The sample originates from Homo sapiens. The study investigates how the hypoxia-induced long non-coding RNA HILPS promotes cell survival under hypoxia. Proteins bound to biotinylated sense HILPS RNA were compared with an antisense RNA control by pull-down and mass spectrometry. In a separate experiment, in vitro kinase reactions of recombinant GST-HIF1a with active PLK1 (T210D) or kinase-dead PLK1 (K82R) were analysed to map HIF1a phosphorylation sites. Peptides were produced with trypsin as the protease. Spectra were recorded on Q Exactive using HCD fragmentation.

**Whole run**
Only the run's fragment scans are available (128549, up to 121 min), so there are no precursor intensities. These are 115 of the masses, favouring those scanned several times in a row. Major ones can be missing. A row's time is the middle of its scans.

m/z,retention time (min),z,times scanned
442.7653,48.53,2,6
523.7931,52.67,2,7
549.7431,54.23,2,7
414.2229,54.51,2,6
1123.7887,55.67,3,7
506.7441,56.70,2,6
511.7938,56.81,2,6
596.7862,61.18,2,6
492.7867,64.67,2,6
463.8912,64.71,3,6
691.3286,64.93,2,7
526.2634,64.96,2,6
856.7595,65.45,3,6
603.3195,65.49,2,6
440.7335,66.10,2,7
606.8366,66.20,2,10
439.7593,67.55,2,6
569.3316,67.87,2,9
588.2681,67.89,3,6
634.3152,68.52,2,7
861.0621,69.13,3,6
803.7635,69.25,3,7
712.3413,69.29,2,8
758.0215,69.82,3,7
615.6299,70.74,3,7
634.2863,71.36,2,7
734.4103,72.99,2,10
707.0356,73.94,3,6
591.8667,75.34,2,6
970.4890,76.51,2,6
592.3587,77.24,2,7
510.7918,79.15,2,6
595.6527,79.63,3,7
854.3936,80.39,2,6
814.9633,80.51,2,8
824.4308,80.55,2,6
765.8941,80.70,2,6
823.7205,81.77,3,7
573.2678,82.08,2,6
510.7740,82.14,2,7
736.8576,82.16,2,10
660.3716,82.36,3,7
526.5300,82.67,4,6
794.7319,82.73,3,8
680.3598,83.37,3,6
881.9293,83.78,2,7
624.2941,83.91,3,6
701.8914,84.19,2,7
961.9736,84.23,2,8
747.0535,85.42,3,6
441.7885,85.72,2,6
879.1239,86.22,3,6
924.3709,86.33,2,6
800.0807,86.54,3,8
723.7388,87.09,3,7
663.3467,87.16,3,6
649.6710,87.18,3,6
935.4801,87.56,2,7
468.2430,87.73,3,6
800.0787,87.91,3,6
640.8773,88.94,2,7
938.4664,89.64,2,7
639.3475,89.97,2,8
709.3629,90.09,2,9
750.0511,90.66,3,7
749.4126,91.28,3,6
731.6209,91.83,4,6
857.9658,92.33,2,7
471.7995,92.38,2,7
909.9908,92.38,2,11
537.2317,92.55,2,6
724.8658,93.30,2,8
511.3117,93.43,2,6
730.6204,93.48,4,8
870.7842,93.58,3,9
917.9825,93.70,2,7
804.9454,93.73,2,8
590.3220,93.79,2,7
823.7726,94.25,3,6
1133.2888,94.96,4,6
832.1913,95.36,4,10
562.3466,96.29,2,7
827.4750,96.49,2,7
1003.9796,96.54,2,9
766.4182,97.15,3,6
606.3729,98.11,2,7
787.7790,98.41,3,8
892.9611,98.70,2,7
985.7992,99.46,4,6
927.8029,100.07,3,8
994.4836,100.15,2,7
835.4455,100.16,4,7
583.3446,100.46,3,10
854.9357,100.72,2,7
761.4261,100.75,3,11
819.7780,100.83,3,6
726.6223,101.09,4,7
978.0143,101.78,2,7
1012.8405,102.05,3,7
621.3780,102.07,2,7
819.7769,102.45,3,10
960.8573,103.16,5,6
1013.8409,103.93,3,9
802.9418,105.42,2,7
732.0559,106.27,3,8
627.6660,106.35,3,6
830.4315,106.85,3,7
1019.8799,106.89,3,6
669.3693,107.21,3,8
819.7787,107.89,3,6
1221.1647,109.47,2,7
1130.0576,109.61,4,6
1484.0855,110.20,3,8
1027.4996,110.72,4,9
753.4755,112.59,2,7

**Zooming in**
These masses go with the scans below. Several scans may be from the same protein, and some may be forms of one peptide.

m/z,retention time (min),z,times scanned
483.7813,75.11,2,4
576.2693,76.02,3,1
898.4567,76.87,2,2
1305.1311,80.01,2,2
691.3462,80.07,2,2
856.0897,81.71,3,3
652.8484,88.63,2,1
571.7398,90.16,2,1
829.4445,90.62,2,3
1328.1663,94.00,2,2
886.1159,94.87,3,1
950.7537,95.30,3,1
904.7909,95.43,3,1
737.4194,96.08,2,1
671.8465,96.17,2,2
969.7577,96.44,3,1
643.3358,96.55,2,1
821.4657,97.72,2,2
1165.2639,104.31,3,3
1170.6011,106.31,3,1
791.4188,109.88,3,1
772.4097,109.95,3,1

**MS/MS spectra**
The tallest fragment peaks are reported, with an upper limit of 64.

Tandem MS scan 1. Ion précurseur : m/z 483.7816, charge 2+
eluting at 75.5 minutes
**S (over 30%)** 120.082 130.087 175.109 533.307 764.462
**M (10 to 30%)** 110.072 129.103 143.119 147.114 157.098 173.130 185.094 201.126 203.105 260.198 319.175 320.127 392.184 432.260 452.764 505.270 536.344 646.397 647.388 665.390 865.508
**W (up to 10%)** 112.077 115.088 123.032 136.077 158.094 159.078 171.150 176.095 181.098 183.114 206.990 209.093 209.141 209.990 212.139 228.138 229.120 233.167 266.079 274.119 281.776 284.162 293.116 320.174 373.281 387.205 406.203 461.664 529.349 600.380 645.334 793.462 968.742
Top candidate: TTVEYLIK, 99%
From: Acetyl-CoA carboxylase 1 (ACACA, Q13085)
Annotation: y1-H2O at 129.10, y1-NH3 at 130.09, immonium Y at 136.08, y1 at 147.11, a2 at 175.11, b2-H2O at 185.09, b2 at 203.11, y2 at 260.20, b3-H2O at 284.16, y3 at 373.28, int VEY at 392.18, int EYL at 406.20, int VEYL at 505.27, y4 at 536.34, y5-H2O at 647.39, y5 at 665.39, y6 at 764.46, y7 at 865.51

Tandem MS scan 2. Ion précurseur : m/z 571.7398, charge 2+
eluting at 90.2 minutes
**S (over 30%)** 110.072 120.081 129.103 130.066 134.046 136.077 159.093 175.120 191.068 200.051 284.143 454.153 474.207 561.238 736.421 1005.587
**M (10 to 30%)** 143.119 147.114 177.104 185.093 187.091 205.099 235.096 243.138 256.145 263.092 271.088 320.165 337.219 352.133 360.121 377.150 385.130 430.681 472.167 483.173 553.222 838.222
Top candidate: MMYGVSPWGD, 99%
From: Acetyl-CoA carboxylase 1 (ACACA, Q13085)
Annotation: y1 at 134.05, immonium Y at 136.08, immonium W at 159.09, y2 at 191.07, a2 at 235.10, b2 at 263.09, int YGV at 320.17, y3 at 377.15, y4 at 474.21, b4 at 483.17, y5 at 561.24

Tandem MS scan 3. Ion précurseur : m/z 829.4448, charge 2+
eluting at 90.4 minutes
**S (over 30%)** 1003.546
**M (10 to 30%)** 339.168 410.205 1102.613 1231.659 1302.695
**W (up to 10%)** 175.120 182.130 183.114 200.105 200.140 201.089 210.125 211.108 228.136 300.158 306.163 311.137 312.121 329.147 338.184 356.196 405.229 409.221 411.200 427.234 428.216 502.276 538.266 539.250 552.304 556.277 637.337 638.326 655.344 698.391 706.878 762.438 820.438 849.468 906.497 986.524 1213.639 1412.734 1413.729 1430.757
Top candidate: QVQAEVPGSPIFVMR, 99%
From: Acetyl-CoA carboxylase 1 (ACACA, Q13085)
Annotation: y1 at 175.12, int QA at 200.11, a2 at 200.14, int AE at 201.09, b2-H2O at 210.13, b2-NH3 at 211.11, b2 at 228.14, int AEV at 300.16, y2 at 306.16, int QAE-H2O at 311.14, int QAE at 329.15, b3-H2O at 338.18, b3-NH3 at 339.17, b3 at 356.20, y3 at 405.23, b4-H2O at 409.22, b4-NH3 at 410.21, b4 at 427.23, int VQAE at 428.22, y9++ at 502.28, b5-H2O at 538.27, b5-NH3 at 539.25, y4 at 552.30, b5 at 556.28, b6-H2O at 637.34, b6-NH3 at 638.33, b6 at 655.34, y13-H2O++ at 706.88, y6 at 762.44, precursor-H2O++ at 820.44, y7 at 849.47, y8 at 906.50, y9-NH3 at 986.52, y9 at 1003.55, y10 at 1102.61, y11-H2O at 1213.64, y11 at 1231.66, y12 at 1302.70, y13-H2O at 1412.73, y13-NH3 at 1413.73, y13 at 1430.76

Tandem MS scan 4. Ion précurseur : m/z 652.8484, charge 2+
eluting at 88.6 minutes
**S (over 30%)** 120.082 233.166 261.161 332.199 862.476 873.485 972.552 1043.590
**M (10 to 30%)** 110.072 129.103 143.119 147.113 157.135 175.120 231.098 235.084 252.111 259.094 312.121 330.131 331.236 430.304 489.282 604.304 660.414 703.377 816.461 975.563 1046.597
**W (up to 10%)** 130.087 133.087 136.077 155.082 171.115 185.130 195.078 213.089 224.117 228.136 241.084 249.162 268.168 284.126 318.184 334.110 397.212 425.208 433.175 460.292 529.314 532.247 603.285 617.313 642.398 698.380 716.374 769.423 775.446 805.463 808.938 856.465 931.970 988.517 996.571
Top candidate: EEAISN[Deamidated]MVVALK, 99%
From: Acetyl-CoA carboxylase 1 (ACACA, Q13085) (or a close relative)
Annotation: y1-H2O at 129.10, y1-NH3 at 130.09, y1 at 147.11, a2 at 231.10, b2-H2O at 241.08, b2 at 259.09, b3-H2O at 312.12, b3 at 330.13, y3 at 331.24, int SN[Deamidated]M at 334.11, b4-H2O at 425.21, y4 at 430.30, int SN[Deamidated]MV at 433.18, y6 at 660.41, y7 at 775.45, y8 at 862.48, y9 at 975.56, y10 at 1046.60

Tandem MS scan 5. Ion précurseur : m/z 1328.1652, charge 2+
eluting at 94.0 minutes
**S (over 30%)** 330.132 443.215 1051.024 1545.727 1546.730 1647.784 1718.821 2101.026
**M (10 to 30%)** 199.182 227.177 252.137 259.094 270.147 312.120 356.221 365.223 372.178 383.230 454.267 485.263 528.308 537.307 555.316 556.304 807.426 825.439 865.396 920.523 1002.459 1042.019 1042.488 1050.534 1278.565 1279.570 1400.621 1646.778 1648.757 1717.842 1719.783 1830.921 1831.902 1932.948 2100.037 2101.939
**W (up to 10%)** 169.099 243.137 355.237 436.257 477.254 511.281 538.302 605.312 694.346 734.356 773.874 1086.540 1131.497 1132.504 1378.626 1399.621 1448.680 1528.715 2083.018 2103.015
Top candidate: IIEEAPATIATPAVFEHMEQC[Carbamidomethyl]AVK, 99%
From: Acetyl-CoA carboxylase 1 (ACACA, Q13085)
Annotation: a2 at 199.18, b2 at 227.18, int PAT-H2O at 252.14, int PAT at 270.15, int EEA-H2O at 312.12, int EEA at 330.13, b3 at 356.22, int IEE at 372.18, int PATI at 383.23, int IEEA at 443.22, int PATIA at 454.27, y4 at 477.25, b4 at 485.26, a5 at 528.31, int PATIAT at 555.32, b5 at 556.30, y5 at 605.31, y6 at 734.36, b8-H2O at 807.43, b8 at 825.44, y7 at 865.40, b9-H2O at 920.52, y8 at 1002.46, y19-NH3++ at 1042.02, y19++ at 1050.53, y9 at 1131.50, y9 iso1 at 1132.50, y10 at 1278.57, y10 iso1 at 1279.57, y12 at 1448.68, y13-NH3 at 1528.72, y13 at 1545.73, y13 iso1 at 1546.73, y14 at 1646.78, y14 iso1 at 1647.78, y16 at 1830.92, y19-NH3 at 2083.02, y19 at 2100.04, y19 iso1 at 2101.03

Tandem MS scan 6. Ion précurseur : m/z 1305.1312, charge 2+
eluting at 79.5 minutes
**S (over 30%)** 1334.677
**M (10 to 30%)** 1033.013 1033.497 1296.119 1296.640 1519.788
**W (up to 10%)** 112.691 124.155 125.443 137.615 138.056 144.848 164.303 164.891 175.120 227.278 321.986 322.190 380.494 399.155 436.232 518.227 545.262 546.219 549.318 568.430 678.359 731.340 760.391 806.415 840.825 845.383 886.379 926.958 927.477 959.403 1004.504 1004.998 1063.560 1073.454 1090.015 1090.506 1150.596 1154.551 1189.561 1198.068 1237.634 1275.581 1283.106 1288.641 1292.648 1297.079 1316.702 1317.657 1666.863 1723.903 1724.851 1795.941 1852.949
Top candidate: ITSENPDEGFK[Carbamidomethyl]PSSGTVQELNFR, 90%
From: Acetyl-CoA carboxylase 1 (ACACA, Q13085) (or a close relative)
Annotation: y1 at 175.12, y2 at 322.19, int PDEG at 399.16, y3 at 436.23, b5 at 545.26, int PDEGF at 546.22, y4 at 549.32, y5 at 678.36, int PDEGFK[Carbamidomethyl] at 731.34, y13++ at 760.39, y6 at 806.42, b8 at 886.38, y16++ at 926.96, y18++ at 1033.01, y9 at 1063.56, b10-NH3 at 1073.45, y19++ at 1090.02, y10 at 1150.60, y20++ at 1154.55, y21-NH3++ at 1189.56, y21++ at 1198.07, y11 at 1237.63, b11 at 1275.58, precursor-H2O++ at 1296.12, precursor-NH3++ at 1296.64, y12-NH3 at 1317.66, y12 at 1334.68, y13 at 1519.79, y14 at 1666.86, y15 at 1723.90, y16 at 1852.95

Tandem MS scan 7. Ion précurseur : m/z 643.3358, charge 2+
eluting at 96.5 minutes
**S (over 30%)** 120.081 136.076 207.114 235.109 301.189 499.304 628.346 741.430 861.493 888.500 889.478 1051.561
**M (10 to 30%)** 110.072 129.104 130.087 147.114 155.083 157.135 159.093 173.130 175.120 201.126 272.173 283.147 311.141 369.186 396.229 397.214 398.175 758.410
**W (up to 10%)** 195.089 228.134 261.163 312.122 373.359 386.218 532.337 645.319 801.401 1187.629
Top candidate: SFYFLELNPR, 99%
From: Acetyl-CoA carboxylase 1 (ACACA, Q13085)
Annotation: immonium F at 120.08, immonium Y at 136.08, y1 at 175.12, a2 at 207.11, int LN at 228.13, b2 at 235.11, int FL at 261.16, y2 at 272.17, int FY-CO at 283.15, int FY at 311.14, y3-NH3 at 369.19, y3 at 386.22, b3 at 398.18, y4 at 499.30, y5 at 628.35, y6 at 741.43, y7 at 888.50, y8 at 1051.56

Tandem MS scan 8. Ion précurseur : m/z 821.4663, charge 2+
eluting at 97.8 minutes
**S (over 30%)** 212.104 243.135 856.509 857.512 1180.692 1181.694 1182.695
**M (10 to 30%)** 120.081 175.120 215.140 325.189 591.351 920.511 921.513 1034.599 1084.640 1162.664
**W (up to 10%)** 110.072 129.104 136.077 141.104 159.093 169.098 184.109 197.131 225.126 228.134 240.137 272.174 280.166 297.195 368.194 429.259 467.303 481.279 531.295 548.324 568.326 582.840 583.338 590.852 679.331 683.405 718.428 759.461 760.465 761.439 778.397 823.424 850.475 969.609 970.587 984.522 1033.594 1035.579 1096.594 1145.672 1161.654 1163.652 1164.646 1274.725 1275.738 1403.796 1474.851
Top candidate: PAAQLQIAMGIPLYR, 90%
From: Acetyl-CoA carboxylase 1 (ACACA, Q13085)
Annotation: immonium Y at 136.08, a2 at 141.10, b2 at 169.10, y1 at 175.12, b3 at 240.14, b4 at 368.19, b5 at 481.28, y4-NH3 at 531.30, y4 at 548.32, y6 at 718.43, y8 at 920.51, y9 at 1033.59, y10 at 1161.65, y11 at 1274.73, y11 iso1 at 1275.74

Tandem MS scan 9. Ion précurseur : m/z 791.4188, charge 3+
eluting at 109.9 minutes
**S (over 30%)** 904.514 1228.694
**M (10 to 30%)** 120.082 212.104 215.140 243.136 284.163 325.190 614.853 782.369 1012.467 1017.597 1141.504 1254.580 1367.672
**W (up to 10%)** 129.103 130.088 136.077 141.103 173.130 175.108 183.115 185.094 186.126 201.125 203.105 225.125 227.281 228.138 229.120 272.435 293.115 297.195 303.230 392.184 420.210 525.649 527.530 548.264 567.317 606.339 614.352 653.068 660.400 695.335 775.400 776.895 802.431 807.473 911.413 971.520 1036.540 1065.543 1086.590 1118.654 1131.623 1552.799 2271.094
Top candidate: TTVEYLIK[Carbamidomethyl]LLETESFQMNR, 90%
From: Acetyl-CoA carboxylase 1 (ACACA, Q13085)
Annotation: immonium F at 120.08, immonium Y at 136.08, a2 at 175.11, b2-H2O at 185.09, b2 at 203.11, b3-H2O at 284.16, int VEY at 392.18, y3 at 420.21, y4 at 548.26, y5 at 695.34, y12++ at 776.90, y6 at 782.37, b7-H2O at 802.43, y7 at 911.41, y15++ at 971.52, y8 at 1012.47, b9 at 1118.65, y9 at 1141.50, y10 at 1254.58, y11 at 1367.67, y12 at 1552.80

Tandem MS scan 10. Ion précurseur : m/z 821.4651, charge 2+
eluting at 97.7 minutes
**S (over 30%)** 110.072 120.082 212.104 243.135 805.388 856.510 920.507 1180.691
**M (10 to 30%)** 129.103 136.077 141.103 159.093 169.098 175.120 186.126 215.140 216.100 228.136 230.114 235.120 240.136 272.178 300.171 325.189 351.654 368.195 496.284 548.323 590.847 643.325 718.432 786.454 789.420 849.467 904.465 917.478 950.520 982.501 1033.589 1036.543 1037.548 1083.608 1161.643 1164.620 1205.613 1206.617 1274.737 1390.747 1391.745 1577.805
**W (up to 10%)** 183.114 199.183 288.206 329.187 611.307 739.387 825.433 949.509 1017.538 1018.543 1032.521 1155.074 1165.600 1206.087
The same precursor as scan 8 and at about the same time. Recurring here: scan 8's b4, y1, y4, y6, y8, y9, y10 and y11.
Top candidate: PAAQLQIAMGIPLYR, 99%
From: Acetyl-CoA carboxylase 1 (ACACA, Q13085)
Annotation: immonium Y at 136.08, a2 at 141.10, b2 at 169.10, y1 at 175.12, b3 at 240.14, b4 at 368.20, y4 at 548.32, y6 at 718.43, y7 at 849.47, y8 at 920.51, y9 at 1033.59, y10 at 1161.64, y11 at 1274.74

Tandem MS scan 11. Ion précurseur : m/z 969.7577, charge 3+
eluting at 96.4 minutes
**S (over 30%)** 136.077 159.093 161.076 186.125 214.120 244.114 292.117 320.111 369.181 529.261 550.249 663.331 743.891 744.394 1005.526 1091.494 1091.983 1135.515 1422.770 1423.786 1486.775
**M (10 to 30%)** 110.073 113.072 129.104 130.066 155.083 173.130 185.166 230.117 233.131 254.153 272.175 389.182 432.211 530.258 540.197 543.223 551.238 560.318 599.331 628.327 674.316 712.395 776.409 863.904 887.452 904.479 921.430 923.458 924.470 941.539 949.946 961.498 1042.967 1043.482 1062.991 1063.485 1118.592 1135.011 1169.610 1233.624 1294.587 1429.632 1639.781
Top candidate: [Carbamidomethyl]-MMYGVSPWGDSPIDFEDSAHVPC[Carbamidomethyl]PR, 50%; or MM[Carbamidomethyl]YGVSPWGDSPIDFEDSAHVPC[Carbamidomethyl]PR, 15%; or M[Carbamidomethyl]MYGVSPWGDSPIDFEDSAHVPC[Carbamidomethyl]PR, 5%; or none of these, 30%
Same sequence; the site is what is uncertain.
From: Acetyl-CoA carboxylase 1 (ACACA, Q13085), if the peptide is right
Annotation (top candidate): immonium H at 110.07, immonium Y at 136.08, immonium W at 159.09, a1 at 161.08, y2 at 272.18, a2 at 292.12, b2 at 320.11, y3 at 432.21, y4 at 529.26, b4 at 540.20, int PWGDS at 543.22, y5 at 628.33, y15++ at 863.90, y8 at 923.46, y18++ at 1042.97, y19++ at 1091.49, y20++ at 1135.01, y20++ iso1 at 1135.52, y23++ at 1294.59, y12 at 1429.63, y14 at 1639.78

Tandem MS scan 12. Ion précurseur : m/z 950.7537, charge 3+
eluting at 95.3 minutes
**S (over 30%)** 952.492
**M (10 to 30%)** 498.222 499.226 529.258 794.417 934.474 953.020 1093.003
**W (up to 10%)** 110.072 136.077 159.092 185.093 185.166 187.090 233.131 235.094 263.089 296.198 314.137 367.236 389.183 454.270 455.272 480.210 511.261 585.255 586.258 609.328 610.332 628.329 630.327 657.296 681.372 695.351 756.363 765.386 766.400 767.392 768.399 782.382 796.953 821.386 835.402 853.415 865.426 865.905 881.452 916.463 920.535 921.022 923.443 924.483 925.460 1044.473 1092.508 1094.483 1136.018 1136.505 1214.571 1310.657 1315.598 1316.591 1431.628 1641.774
Top candidate: MMYGVSPWGDSPIDFEDSAHVPC[Carbamidomethyl]PR, 60%; or none of these, 40%
From: Acetyl-CoA carboxylase 1 (ACACA, Q13085), if the peptide is right
Annotation: immonium H at 110.07, immonium Y at 136.08, immonium W at 159.09, a2 at 235.09, b2 at 263.09, y4 at 529.26, y5 at 628.33, y6 at 765.39

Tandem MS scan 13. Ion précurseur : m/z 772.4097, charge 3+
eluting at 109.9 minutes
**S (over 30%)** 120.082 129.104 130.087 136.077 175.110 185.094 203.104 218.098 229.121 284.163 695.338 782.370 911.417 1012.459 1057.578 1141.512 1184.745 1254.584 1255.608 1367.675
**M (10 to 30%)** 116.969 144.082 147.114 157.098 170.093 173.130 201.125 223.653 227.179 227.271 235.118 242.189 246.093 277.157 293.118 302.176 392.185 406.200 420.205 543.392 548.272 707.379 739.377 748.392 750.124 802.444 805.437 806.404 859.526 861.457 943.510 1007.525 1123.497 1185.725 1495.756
Against scan 9, the neutral mass is about 57.03 Da lighter. The peaks in common include scan 9's y4, y5, y6, y7, y8, y9, y10 and y11. Shifted by that mass, divided by the ion's charge: scan 9's y12 to 1495.76, y12++ to 748.39.
Top candidate: TTVEYLIKLLETESFQMNR, 99%
From: Acetyl-CoA carboxylase 1 (ACACA, Q13085)
Annotation: immonium F at 120.08, immonium Y at 136.08, int TV-CO at 173.13, a2 at 175.11, b2-H2O at 185.09, int TV at 201.13, b2 at 203.10, int MN-CO at 218.10, int LI at 227.18, int VE at 229.12, int IK at 242.19, int MN at 246.09, int YL at 277.16, b3-H2O at 284.16, int EY at 293.12, b3 at 302.18, int VEY at 392.19, int EYL at 406.20, y3 at 420.21, y4 at 548.27, y5 at 695.34, b6 at 707.38, y12-H2O++ at 739.38, y12++ at 748.39, y6 at 782.37, b7-H2O at 802.44, y14++ at 861.46, y7 at 911.42, y16++ at 1007.53, y8 at 1012.46, y9-H2O at 1123.50, y9 at 1141.51, y10 at 1254.58, y11 at 1367.68, y12 at 1495.76

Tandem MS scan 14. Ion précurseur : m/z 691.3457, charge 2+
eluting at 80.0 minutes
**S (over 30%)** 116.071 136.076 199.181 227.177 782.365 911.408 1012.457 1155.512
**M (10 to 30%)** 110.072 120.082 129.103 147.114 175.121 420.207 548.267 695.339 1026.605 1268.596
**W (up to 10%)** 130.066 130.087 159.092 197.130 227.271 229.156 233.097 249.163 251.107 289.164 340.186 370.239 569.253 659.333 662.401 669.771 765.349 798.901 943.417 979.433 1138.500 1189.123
Compared with scan 13, the neutral mass is about 933.53 Da lighter. Shared peaks include scan 13's y3, y4, y5, y6, y7 and y8.
Top candidate: LLE[Methyl]TESFQMNR, 90%
From: Acetyl-CoA carboxylase 1 (ACACA, Q13085)
Annotation: immonium F at 120.08, y1 at 175.12, a2 at 199.18, b2 at 227.18, y2 at 289.16, b3 at 370.24, y3 at 420.21, y4 at 548.27, y9-H2O++ at 569.25, y5 at 695.34, y6-NH3 at 765.35, y6 at 782.37, y7 at 911.41, y8 at 1012.46, y9-NH3 at 1138.50, y9 at 1155.51, y10 at 1268.60

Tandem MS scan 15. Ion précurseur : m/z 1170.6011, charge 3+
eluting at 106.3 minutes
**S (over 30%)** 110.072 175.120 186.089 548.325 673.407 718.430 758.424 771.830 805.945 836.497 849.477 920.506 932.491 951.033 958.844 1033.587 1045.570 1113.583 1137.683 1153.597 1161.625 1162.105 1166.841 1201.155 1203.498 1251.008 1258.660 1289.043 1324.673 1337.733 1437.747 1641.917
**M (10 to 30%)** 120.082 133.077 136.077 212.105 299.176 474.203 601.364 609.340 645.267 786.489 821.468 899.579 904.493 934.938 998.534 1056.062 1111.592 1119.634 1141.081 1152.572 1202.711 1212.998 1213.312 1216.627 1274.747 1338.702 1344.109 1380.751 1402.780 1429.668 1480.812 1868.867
Top candidate: LQVEH[Oxidation]PC[Carbamidomethyl]TEM[Oxidation]VADVNLPAAQLQIAMGIPLYR, 20%; or LQVEHP[Oxidation]C[Carbamidomethyl]TEM[Oxidation]VADVNLPAAQLQIAMGIPLYR, 10%; or none of these, 70%
Same sequence; the site is what is uncertain.
From: Acetyl-CoA carboxylase 1 (ACACA, Q13085), if the peptide is right
Annotation (top candidate): immonium H at 110.07, immonium Y at 136.08, y1 at 175.12, y4 at 548.33, int PAAQLQ at 609.34, y6 at 718.43, b13++ at 771.83, y15++ at 821.47, y7 at 849.48, y8 at 920.51, b16++ at 934.94, y9 at 1033.59, y10 at 1161.63, y11 at 1274.75, y12 at 1402.78, y15 at 1641.92, b16 at 1868.87

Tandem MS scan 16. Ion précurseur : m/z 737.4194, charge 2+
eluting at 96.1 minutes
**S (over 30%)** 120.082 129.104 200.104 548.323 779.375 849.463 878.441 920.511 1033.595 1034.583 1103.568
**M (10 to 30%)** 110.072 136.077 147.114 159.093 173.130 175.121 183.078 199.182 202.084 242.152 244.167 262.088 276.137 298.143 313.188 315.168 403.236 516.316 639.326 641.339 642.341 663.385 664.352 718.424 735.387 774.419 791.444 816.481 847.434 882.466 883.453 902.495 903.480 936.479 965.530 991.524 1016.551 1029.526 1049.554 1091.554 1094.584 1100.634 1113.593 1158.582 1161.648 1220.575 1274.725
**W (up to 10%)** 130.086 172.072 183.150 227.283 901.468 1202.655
Against scan 10, the neutral mass is about 168.09 Da lighter. Recurring here: scan 10's y1, y4, y6, y7, y8, y9, y10 and y11. Shifted by that mass: scan 10's b4 to 200.10 (b2 here).
Top candidate: AQLQIAMGIPLYR, 99%
From: Acetyl-CoA carboxylase 1 (ACACA, Q13085)
Annotation: immonium Y at 136.08, y1 at 175.12, b2-NH3 at 183.08, b2 at 200.10, b3 at 313.19, y4 at 548.32, y6 at 718.42, y7 at 849.46, y8-NH3 at 903.48, y8 at 920.51, y9-NH3 at 1016.55, y9 at 1033.60, y10 at 1161.65, y11 at 1274.73

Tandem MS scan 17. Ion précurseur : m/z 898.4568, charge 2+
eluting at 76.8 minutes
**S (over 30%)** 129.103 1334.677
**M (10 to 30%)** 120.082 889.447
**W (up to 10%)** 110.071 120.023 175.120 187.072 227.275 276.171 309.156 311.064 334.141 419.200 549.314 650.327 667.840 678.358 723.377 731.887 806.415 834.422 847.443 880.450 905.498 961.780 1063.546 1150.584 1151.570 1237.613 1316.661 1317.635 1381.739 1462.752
Relative to scan 6, this peptide measures about 813.35 Da lighter. Recurring here: that scan's y1, y4, y5, y6, y9, y10, y11 and y12.
Top candidate: EGFKPSSGTVQELNFR, 99%
From: Acetyl-CoA carboxylase 1 (ACACA, Q13085) (or a close relative)
Annotation: immonium F at 120.08, y1 at 175.12, b2 at 187.07, int FK at 276.17, b3 at 334.14, y3-NH3 at 419.20, y4 at 549.31, y12++ at 667.84, y5 at 678.36, y13-NH3++ at 723.38, y13++ at 731.89, y6 at 806.42, precursor-H2O++ at 889.45, y7 at 905.50, y9 at 1063.55, y10 at 1150.58, y11 at 1237.61, y12-H2O at 1316.66, y12-NH3 at 1317.64, y12 at 1334.68, y13 at 1462.75

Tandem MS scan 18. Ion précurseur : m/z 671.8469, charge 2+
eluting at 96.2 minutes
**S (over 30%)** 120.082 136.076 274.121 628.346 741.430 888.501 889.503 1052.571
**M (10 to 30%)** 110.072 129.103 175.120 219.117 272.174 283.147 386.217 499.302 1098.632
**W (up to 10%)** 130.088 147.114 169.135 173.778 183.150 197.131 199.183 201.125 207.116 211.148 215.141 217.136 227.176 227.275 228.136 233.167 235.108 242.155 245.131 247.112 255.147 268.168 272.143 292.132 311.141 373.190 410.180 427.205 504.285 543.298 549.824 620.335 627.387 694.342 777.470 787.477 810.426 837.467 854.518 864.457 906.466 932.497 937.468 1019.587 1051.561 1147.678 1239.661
Relative to scan 7, the neutral mass is about 57.02 Da heavier. Recurring here: that scan's y1, y2, y3, y4, y5, y6, y7 and y8. Shifted by that mass: that scan's b2 to 292.13 (b3 here).
Top candidate: GSFYFLELNPR, 99%
From: Acetyl-CoA carboxylase 1 (ACACA, Q13085)
Annotation: immonium F at 120.08, immonium Y at 136.08, y1 at 175.12, int SF-CO at 207.12, int LN at 228.14, int SF at 235.11, y2-NH3 at 255.15, y2 at 272.17, b3-H2O at 274.12, int FY-CO at 283.15, b3 at 292.13, int FY at 311.14, y3 at 386.22, y4 at 499.30, y5 at 628.35, y6 at 741.43, y7 at 888.50, y8 at 1051.56

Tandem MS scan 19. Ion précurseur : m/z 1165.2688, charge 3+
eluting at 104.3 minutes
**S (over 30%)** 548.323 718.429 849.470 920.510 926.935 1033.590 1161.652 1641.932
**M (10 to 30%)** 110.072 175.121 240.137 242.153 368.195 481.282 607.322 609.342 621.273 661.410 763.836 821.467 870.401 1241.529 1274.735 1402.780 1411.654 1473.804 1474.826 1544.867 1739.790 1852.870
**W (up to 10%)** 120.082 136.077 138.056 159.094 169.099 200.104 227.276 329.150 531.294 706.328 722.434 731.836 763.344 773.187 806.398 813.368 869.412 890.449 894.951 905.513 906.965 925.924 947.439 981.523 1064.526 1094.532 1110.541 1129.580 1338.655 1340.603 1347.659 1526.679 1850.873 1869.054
Relative to scan 8, this peptide measures about 1851.87 Da heavier. Shared peaks include scan 8's y1, y4, y6, y8, y9, y10 and y11.
Top candidate: LQVEHPC[Carbamidomethyl]TEM[Oxidation]VADVNLPAAQLQIAMGIPLYR, 99%
From: Acetyl-CoA carboxylase 1 (ACACA, Q13085)
Annotation: immonium H at 110.07, immonium Y at 136.08, int PA at 169.10, y1 at 175.12, int AQ at 200.10, int PAA at 240.14, b2 at 242.15, int DVN at 329.15, int PAAQ at 368.20, int PAAQL at 481.28, y4-NH3 at 531.29, y4 at 548.32, b5 at 607.32, int PAAQLQ at 609.34, b10++ at 621.27, y5 at 661.41, b12++ at 706.33, y6 at 718.43, b13++ at 763.84, b14++ at 813.37, y15++ at 821.47, y7 at 849.47, b15++ at 870.40, y8 at 920.51, b16++ at 926.94, b8-H2O at 947.44, y9 at 1033.59, b20++ at 1110.54, y10 at 1161.65, b10 at 1241.53, y11 at 1274.74, b11 at 1340.60, y12 at 1402.78, b12 at 1411.65, b13 at 1526.68, y14 at 1544.87, y15 at 1641.93, b15 at 1739.79, b16 at 1852.87, y17 at 1869.05

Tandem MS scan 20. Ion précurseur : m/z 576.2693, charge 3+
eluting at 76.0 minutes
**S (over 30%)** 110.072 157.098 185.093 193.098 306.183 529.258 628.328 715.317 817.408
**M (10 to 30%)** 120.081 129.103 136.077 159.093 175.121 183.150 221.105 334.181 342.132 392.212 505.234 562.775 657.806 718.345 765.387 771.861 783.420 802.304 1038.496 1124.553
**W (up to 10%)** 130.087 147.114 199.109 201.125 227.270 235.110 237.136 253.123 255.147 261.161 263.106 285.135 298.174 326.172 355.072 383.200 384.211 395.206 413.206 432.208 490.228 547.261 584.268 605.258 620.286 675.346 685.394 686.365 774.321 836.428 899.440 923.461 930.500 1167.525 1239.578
Top candidate: SPIDFEDSAHVPC[Carbamidomethyl]PR, 99%
From: Acetyl-CoA carboxylase 1 (ACACA, Q13085)
Annotation: immonium H at 110.07, immonium F at 120.08, a2 at 157.10, y1 at 175.12, b2 at 185.09, int DF-CO at 235.11, int HV at 237.14, y2-NH3 at 255.15, int DF at 263.11, b3 at 298.17, int PID at 326.17, y6++ at 383.20, int SAHV at 395.21, b4 at 413.21, y3 at 432.21, int IDFE at 505.23, y4 at 529.26, y14+++ at 547.26, y10++ at 584.27, y5 at 628.33, y11++ at 657.81, y12++ at 715.32, y6 at 765.39, y13++ at 771.86, y7 at 836.43, y8 at 923.46, y9 at 1038.50, y10 at 1167.53

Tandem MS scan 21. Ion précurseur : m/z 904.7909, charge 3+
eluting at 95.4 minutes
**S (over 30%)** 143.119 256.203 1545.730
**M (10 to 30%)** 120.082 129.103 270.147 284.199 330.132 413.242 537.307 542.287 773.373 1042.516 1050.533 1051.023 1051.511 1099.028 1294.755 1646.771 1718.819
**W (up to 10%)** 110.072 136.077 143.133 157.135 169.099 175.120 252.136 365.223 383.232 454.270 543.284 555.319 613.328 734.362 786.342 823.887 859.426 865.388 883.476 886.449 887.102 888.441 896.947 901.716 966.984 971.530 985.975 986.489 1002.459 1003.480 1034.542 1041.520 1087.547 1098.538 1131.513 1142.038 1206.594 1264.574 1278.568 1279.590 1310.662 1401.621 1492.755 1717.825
Against scan 5, the neutral mass is about 57.04 Da heavier. Shared peaks include scan 5's y6, y7, y8, y9, y10, y13, y14 and y19++. Shifted by that mass: that scan's b4 to 542.29, b5 to 613.33.
Top candidate: [Carbamidomethyl]-IIEEAPATIATPAVFEHMEQC[Carbamidomethyl]AVK, 70%; or none of these, 30%
From: Acetyl-CoA carboxylase 1 (ACACA, Q13085), if the peptide is right
Annotation: immonium H at 110.07, immonium F at 120.08, y1-H2O at 129.10, a1 at 143.12, int AP at 169.10, int PAT-H2O at 252.14, a2 at 256.20, int PAT at 270.15, b2 at 284.20, int EEA at 330.13, int PATI at 383.23, b3 at 413.24, int PATIA at 454.27, b4 at 542.29, int PATIAT at 555.32, b5 at 613.33, y6 at 734.36, y13++ at 773.37, y14++ at 823.89, y15++ at 859.43, y7 at 865.39, y8 at 1002.46, y19-H2O++ at 1041.52, y19++ at 1050.53, y9 at 1131.51, y21-NH3++ at 1142.04, y22-NH3++ at 1206.59, y10 at 1278.57, y13 at 1545.73, y14 at 1646.77, y15 at 1717.83, y15 iso1 at 1718.82

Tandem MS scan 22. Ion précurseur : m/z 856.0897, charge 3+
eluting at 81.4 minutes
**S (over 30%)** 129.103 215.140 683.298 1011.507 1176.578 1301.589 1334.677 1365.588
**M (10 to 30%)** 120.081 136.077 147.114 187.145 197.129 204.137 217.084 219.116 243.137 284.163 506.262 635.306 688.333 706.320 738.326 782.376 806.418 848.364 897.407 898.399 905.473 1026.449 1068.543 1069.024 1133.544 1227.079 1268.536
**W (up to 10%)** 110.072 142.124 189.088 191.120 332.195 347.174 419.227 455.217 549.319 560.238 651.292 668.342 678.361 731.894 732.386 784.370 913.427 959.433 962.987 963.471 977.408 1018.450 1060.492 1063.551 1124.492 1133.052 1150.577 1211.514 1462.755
Against scan 6, the neutral mass is about 43.00 Da lighter. Recurring here: that scan's y4, y5, y6, y9, y10 and y12. Moved by the same mass, divided by the ion's charge: that scan's y18++ to 1011.51, y20++ to 1133.05, y21++ to 1176.58.
Top candidate: ITSENPDE[Methyl]GFKPSSGTVQELNFR, 70%; or ITSENPD[Methyl]EGFKPSSGTVQELNFR, 15%; or none of these, 15%
Same sequence; the site is what is uncertain.
From: Acetyl-CoA carboxylase 1 (ACACA, Q13085) (or a close relative)
Annotation (top candidate): immonium F at 120.08, a2 at 187.15, int TS at 189.09, b2-H2O at 197.13, b2 at 215.14, int SE at 217.08, int EL at 243.14, b3-H2O at 284.16, y4 at 549.32, int PDE[Methyl]GF at 560.24, y5 at 678.36, int PDE[Methyl]GFK at 688.33, y13++ at 731.89, y6 at 806.42, y7 at 905.47, y17++ at 962.99, y18++ at 1011.51, y9 at 1063.55, y19++ at 1068.54, y20++ at 1133.05, y10-NH3 at 1133.54, y10 at 1150.58, y21++ at 1176.58, y22++ at 1227.08, y12 at 1334.68, y13 at 1462.76

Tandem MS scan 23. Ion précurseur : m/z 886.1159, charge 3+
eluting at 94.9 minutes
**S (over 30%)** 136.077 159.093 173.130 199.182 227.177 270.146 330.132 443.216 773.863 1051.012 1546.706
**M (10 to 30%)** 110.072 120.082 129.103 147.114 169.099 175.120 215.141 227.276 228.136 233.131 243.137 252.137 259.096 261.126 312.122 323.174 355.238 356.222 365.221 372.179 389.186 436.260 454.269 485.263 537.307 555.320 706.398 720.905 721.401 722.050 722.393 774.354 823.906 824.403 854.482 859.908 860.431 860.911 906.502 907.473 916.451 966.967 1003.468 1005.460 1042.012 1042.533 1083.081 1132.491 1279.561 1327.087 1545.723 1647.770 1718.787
Against scan 5, this peptide measures about 1.01 Da heavier. The peaks in common include scan 5's b2, b3 and b4. Moved by the same mass: that scan's y9 to 1132.49, y10 to 1279.56, y13 to 1546.71, y14 to 1647.77.
Top candidate: IIEEAPATIATPAVFEHMEQ[Deamidated]C[Carbamidomethyl]AVK, 75%; or none of these, 25%
From: Acetyl-CoA carboxylase 1 (ACACA, Q13085), if the peptide is right
Annotation: immonium H at 110.07, immonium F at 120.08, y1-H2O at 129.10, y1 at 147.11, a2 at 199.18, b2 at 227.18, int PAT-H2O at 252.14, int PAT at 270.15, int EEA-H2O at 312.12, int EEA at 330.13, b3 at 356.22, int IEE at 372.18, int IEEA at 443.22, int PATIA at 454.27, b4 at 485.26, int PATIAT at 555.32, b7-H2O at 706.40, y13++ at 773.86, y14++ at 824.40, y15++ at 859.91, y16++ at 916.45, y17++ at 966.97, y19-H2O++ at 1042.01, y19++ at 1051.01, y9 at 1132.49, y10 at 1279.56, y13 at 1546.71, y14 at 1647.77, y15 at 1718.79

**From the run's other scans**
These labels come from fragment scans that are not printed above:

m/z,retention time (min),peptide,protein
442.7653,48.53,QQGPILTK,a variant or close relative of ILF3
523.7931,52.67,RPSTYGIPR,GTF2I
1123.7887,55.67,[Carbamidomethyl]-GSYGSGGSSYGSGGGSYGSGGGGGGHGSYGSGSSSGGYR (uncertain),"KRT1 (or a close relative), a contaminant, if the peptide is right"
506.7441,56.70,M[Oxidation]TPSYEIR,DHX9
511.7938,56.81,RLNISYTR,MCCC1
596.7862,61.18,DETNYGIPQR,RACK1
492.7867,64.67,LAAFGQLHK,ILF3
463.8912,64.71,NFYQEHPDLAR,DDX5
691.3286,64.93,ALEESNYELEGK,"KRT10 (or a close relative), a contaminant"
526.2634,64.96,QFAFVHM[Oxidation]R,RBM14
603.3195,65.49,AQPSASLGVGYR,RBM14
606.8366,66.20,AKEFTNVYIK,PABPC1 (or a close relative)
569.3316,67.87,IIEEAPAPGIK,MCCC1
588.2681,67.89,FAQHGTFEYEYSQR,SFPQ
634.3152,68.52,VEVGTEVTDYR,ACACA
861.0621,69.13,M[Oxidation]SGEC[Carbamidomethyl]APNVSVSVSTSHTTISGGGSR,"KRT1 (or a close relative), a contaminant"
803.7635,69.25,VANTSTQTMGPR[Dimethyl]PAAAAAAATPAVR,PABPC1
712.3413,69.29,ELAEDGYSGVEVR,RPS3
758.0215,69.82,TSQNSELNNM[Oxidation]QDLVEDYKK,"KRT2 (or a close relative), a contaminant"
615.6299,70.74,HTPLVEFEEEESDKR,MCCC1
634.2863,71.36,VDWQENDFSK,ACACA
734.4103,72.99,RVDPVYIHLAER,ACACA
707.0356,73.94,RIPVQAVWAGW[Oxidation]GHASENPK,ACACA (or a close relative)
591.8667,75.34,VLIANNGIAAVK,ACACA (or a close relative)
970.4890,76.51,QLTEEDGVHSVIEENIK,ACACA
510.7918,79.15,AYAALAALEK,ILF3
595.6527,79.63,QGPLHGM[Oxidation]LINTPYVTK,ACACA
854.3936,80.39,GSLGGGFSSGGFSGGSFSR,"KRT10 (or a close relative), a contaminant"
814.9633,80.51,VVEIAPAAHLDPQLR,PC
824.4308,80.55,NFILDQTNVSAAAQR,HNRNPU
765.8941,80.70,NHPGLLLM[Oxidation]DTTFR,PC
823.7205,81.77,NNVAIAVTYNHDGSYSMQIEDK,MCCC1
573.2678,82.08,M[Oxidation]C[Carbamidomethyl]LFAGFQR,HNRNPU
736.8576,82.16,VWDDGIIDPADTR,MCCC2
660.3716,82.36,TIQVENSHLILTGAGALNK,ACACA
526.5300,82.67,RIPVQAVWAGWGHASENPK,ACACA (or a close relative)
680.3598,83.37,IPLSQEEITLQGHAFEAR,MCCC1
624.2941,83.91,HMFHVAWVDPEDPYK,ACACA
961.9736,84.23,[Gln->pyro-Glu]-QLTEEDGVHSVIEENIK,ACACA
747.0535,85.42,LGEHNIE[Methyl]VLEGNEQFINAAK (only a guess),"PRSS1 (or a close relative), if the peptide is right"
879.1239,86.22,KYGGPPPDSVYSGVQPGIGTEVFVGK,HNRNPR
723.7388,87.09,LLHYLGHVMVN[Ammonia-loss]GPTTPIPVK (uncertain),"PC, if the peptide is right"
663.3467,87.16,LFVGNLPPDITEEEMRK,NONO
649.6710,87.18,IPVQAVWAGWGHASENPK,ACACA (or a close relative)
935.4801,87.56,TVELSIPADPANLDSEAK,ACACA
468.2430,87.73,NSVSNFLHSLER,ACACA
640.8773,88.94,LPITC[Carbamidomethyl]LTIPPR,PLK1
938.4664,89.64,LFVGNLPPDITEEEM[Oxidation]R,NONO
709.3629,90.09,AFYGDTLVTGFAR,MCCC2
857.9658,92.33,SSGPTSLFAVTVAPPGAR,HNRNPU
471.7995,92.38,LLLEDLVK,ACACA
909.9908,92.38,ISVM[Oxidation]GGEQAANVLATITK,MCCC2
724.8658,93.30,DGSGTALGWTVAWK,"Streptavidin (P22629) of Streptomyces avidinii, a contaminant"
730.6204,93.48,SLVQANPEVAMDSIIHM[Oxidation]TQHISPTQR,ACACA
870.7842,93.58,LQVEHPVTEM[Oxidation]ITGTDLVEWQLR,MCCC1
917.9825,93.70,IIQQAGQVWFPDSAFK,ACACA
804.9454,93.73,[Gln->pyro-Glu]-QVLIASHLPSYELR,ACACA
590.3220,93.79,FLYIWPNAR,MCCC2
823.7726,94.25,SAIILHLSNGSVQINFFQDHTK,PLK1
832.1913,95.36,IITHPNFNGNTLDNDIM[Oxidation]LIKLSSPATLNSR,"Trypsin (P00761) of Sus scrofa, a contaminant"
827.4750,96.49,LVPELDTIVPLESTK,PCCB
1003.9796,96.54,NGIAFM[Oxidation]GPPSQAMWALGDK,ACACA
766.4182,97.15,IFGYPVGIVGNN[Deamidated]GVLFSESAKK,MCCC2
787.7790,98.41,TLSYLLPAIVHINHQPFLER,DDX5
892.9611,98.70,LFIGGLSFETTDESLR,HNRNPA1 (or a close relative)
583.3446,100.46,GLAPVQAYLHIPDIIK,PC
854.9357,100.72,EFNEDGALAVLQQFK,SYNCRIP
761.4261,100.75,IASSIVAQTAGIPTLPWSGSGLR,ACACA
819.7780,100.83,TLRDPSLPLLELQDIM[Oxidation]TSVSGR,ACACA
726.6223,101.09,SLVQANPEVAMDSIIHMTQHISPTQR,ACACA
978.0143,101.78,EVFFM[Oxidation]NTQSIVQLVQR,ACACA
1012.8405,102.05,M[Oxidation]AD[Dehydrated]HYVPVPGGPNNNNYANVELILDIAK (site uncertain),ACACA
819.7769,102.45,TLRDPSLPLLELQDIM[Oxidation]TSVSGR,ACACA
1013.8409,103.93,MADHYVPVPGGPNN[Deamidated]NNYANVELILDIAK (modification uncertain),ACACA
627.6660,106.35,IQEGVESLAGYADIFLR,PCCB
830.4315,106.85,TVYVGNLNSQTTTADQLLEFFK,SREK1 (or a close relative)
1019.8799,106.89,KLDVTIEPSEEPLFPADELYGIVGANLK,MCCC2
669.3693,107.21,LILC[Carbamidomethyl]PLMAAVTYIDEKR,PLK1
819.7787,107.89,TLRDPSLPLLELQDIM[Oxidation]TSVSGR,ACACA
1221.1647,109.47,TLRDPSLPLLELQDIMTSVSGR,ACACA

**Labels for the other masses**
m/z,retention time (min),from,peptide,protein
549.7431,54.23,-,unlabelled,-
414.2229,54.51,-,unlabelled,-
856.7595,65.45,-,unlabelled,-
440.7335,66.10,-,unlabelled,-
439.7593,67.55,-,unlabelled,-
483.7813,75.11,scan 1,TTVEYLIK,ACACA
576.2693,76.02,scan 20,SPIDFEDSAHVPC[Carbamidomethyl]PR,ACACA
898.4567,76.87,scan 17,EGFKPSSGTVQELNFR,ACACA (or a close relative)
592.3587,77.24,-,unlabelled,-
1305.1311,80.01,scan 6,ITSENPDEGFK[Carbamidomethyl]PSSGTVQELNFR,ACACA (or a close relative)
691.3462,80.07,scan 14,LLE[Methyl]TESFQMNR,ACACA
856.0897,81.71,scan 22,ITSENPDE[Methyl]GFKPSSGTVQELNFR (site uncertain),ACACA (or a close relative)
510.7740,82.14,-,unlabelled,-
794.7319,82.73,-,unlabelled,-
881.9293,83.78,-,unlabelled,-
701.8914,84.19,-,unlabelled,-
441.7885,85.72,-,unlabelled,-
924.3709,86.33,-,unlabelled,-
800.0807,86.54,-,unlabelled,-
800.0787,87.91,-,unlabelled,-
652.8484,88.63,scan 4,EEAISN[Deamidated]MVVALK,ACACA (or a close relative)
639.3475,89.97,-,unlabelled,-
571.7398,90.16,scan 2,MMYGVSPWGD,ACACA
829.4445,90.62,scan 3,QVQAEVPGSPIFVMR,ACACA
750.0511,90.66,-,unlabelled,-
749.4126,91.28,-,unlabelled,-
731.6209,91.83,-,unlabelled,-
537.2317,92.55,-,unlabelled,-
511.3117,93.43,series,"probably a PEG-type polymer or detergent, in a series 44.026 Da apart in neutral mass",-
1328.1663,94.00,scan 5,IIEEAPATIATPAVFEHMEQC[Carbamidomethyl]AVK,ACACA
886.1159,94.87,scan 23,IIEEAPATIATPAVFEHMEQ[Deamidated]C[Carbamidomethyl]AVK (uncertain),"ACACA, if the peptide is right"
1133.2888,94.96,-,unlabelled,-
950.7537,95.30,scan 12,MMYGVSPWGDSPIDFEDSAHVPC[Carbamidomethyl]PR (uncertain),"ACACA, if the peptide is right"
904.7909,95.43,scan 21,[Carbamidomethyl]-IIEEAPATIATPAVFEHMEQC[Carbamidomethyl]AVK (uncertain),"ACACA, if the peptide is right"
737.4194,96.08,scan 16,AQLQIAMGIPLYR,ACACA
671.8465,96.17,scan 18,GSFYFLELNPR,ACACA
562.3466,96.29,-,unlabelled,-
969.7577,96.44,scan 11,[Carbamidomethyl]-MMYGVSPWGDSPIDFEDSAHVPC[Carbamidomethyl]PR (uncertain),"ACACA, if the peptide is right"
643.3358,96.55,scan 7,SFYFLELNPR,ACACA
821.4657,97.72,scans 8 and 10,PAAQLQIAMGIPLYR,ACACA
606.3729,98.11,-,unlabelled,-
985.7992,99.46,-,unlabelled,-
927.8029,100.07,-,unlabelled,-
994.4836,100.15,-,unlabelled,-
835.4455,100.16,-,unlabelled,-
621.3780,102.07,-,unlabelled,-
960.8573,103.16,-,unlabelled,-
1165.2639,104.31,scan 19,LQVEHPC[Carbamidomethyl]TEM[Oxidation]VADVNLPAAQLQIAMGIPLYR,ACACA
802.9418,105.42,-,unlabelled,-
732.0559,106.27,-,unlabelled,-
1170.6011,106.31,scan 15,LQVEH[Oxidation]PC[Carbamidomethyl]TEM[Oxidation]VADVNLPAAQLQIAMGIPLYR (only a guess),"ACACA, if the peptide is right"
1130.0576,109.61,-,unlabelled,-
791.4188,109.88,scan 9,TTVEYLIK[Carbamidomethyl]LLETESFQMNR,ACACA
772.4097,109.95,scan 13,TTVEYLIKLLETESFQMNR,ACACA
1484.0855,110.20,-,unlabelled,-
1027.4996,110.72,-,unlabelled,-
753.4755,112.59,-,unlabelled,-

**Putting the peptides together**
- Scans 1, 2, 3, 4, 5, 6, 7, 8, 9, 10, 13, 14, 16, 17, 18, 19, 20 and 22: 15 peptides of Acetyl-CoA carboxylase 1 (ACACA, Q13085). These scans cover residues 336-350, 387-410, 431-472, 478-502, 510-532, 568-579 and 589-607 of its 2346 residues. 3 of the peptides could also come from a close relative. Scans 11, 12, 15, 21 and 23 may belong here too.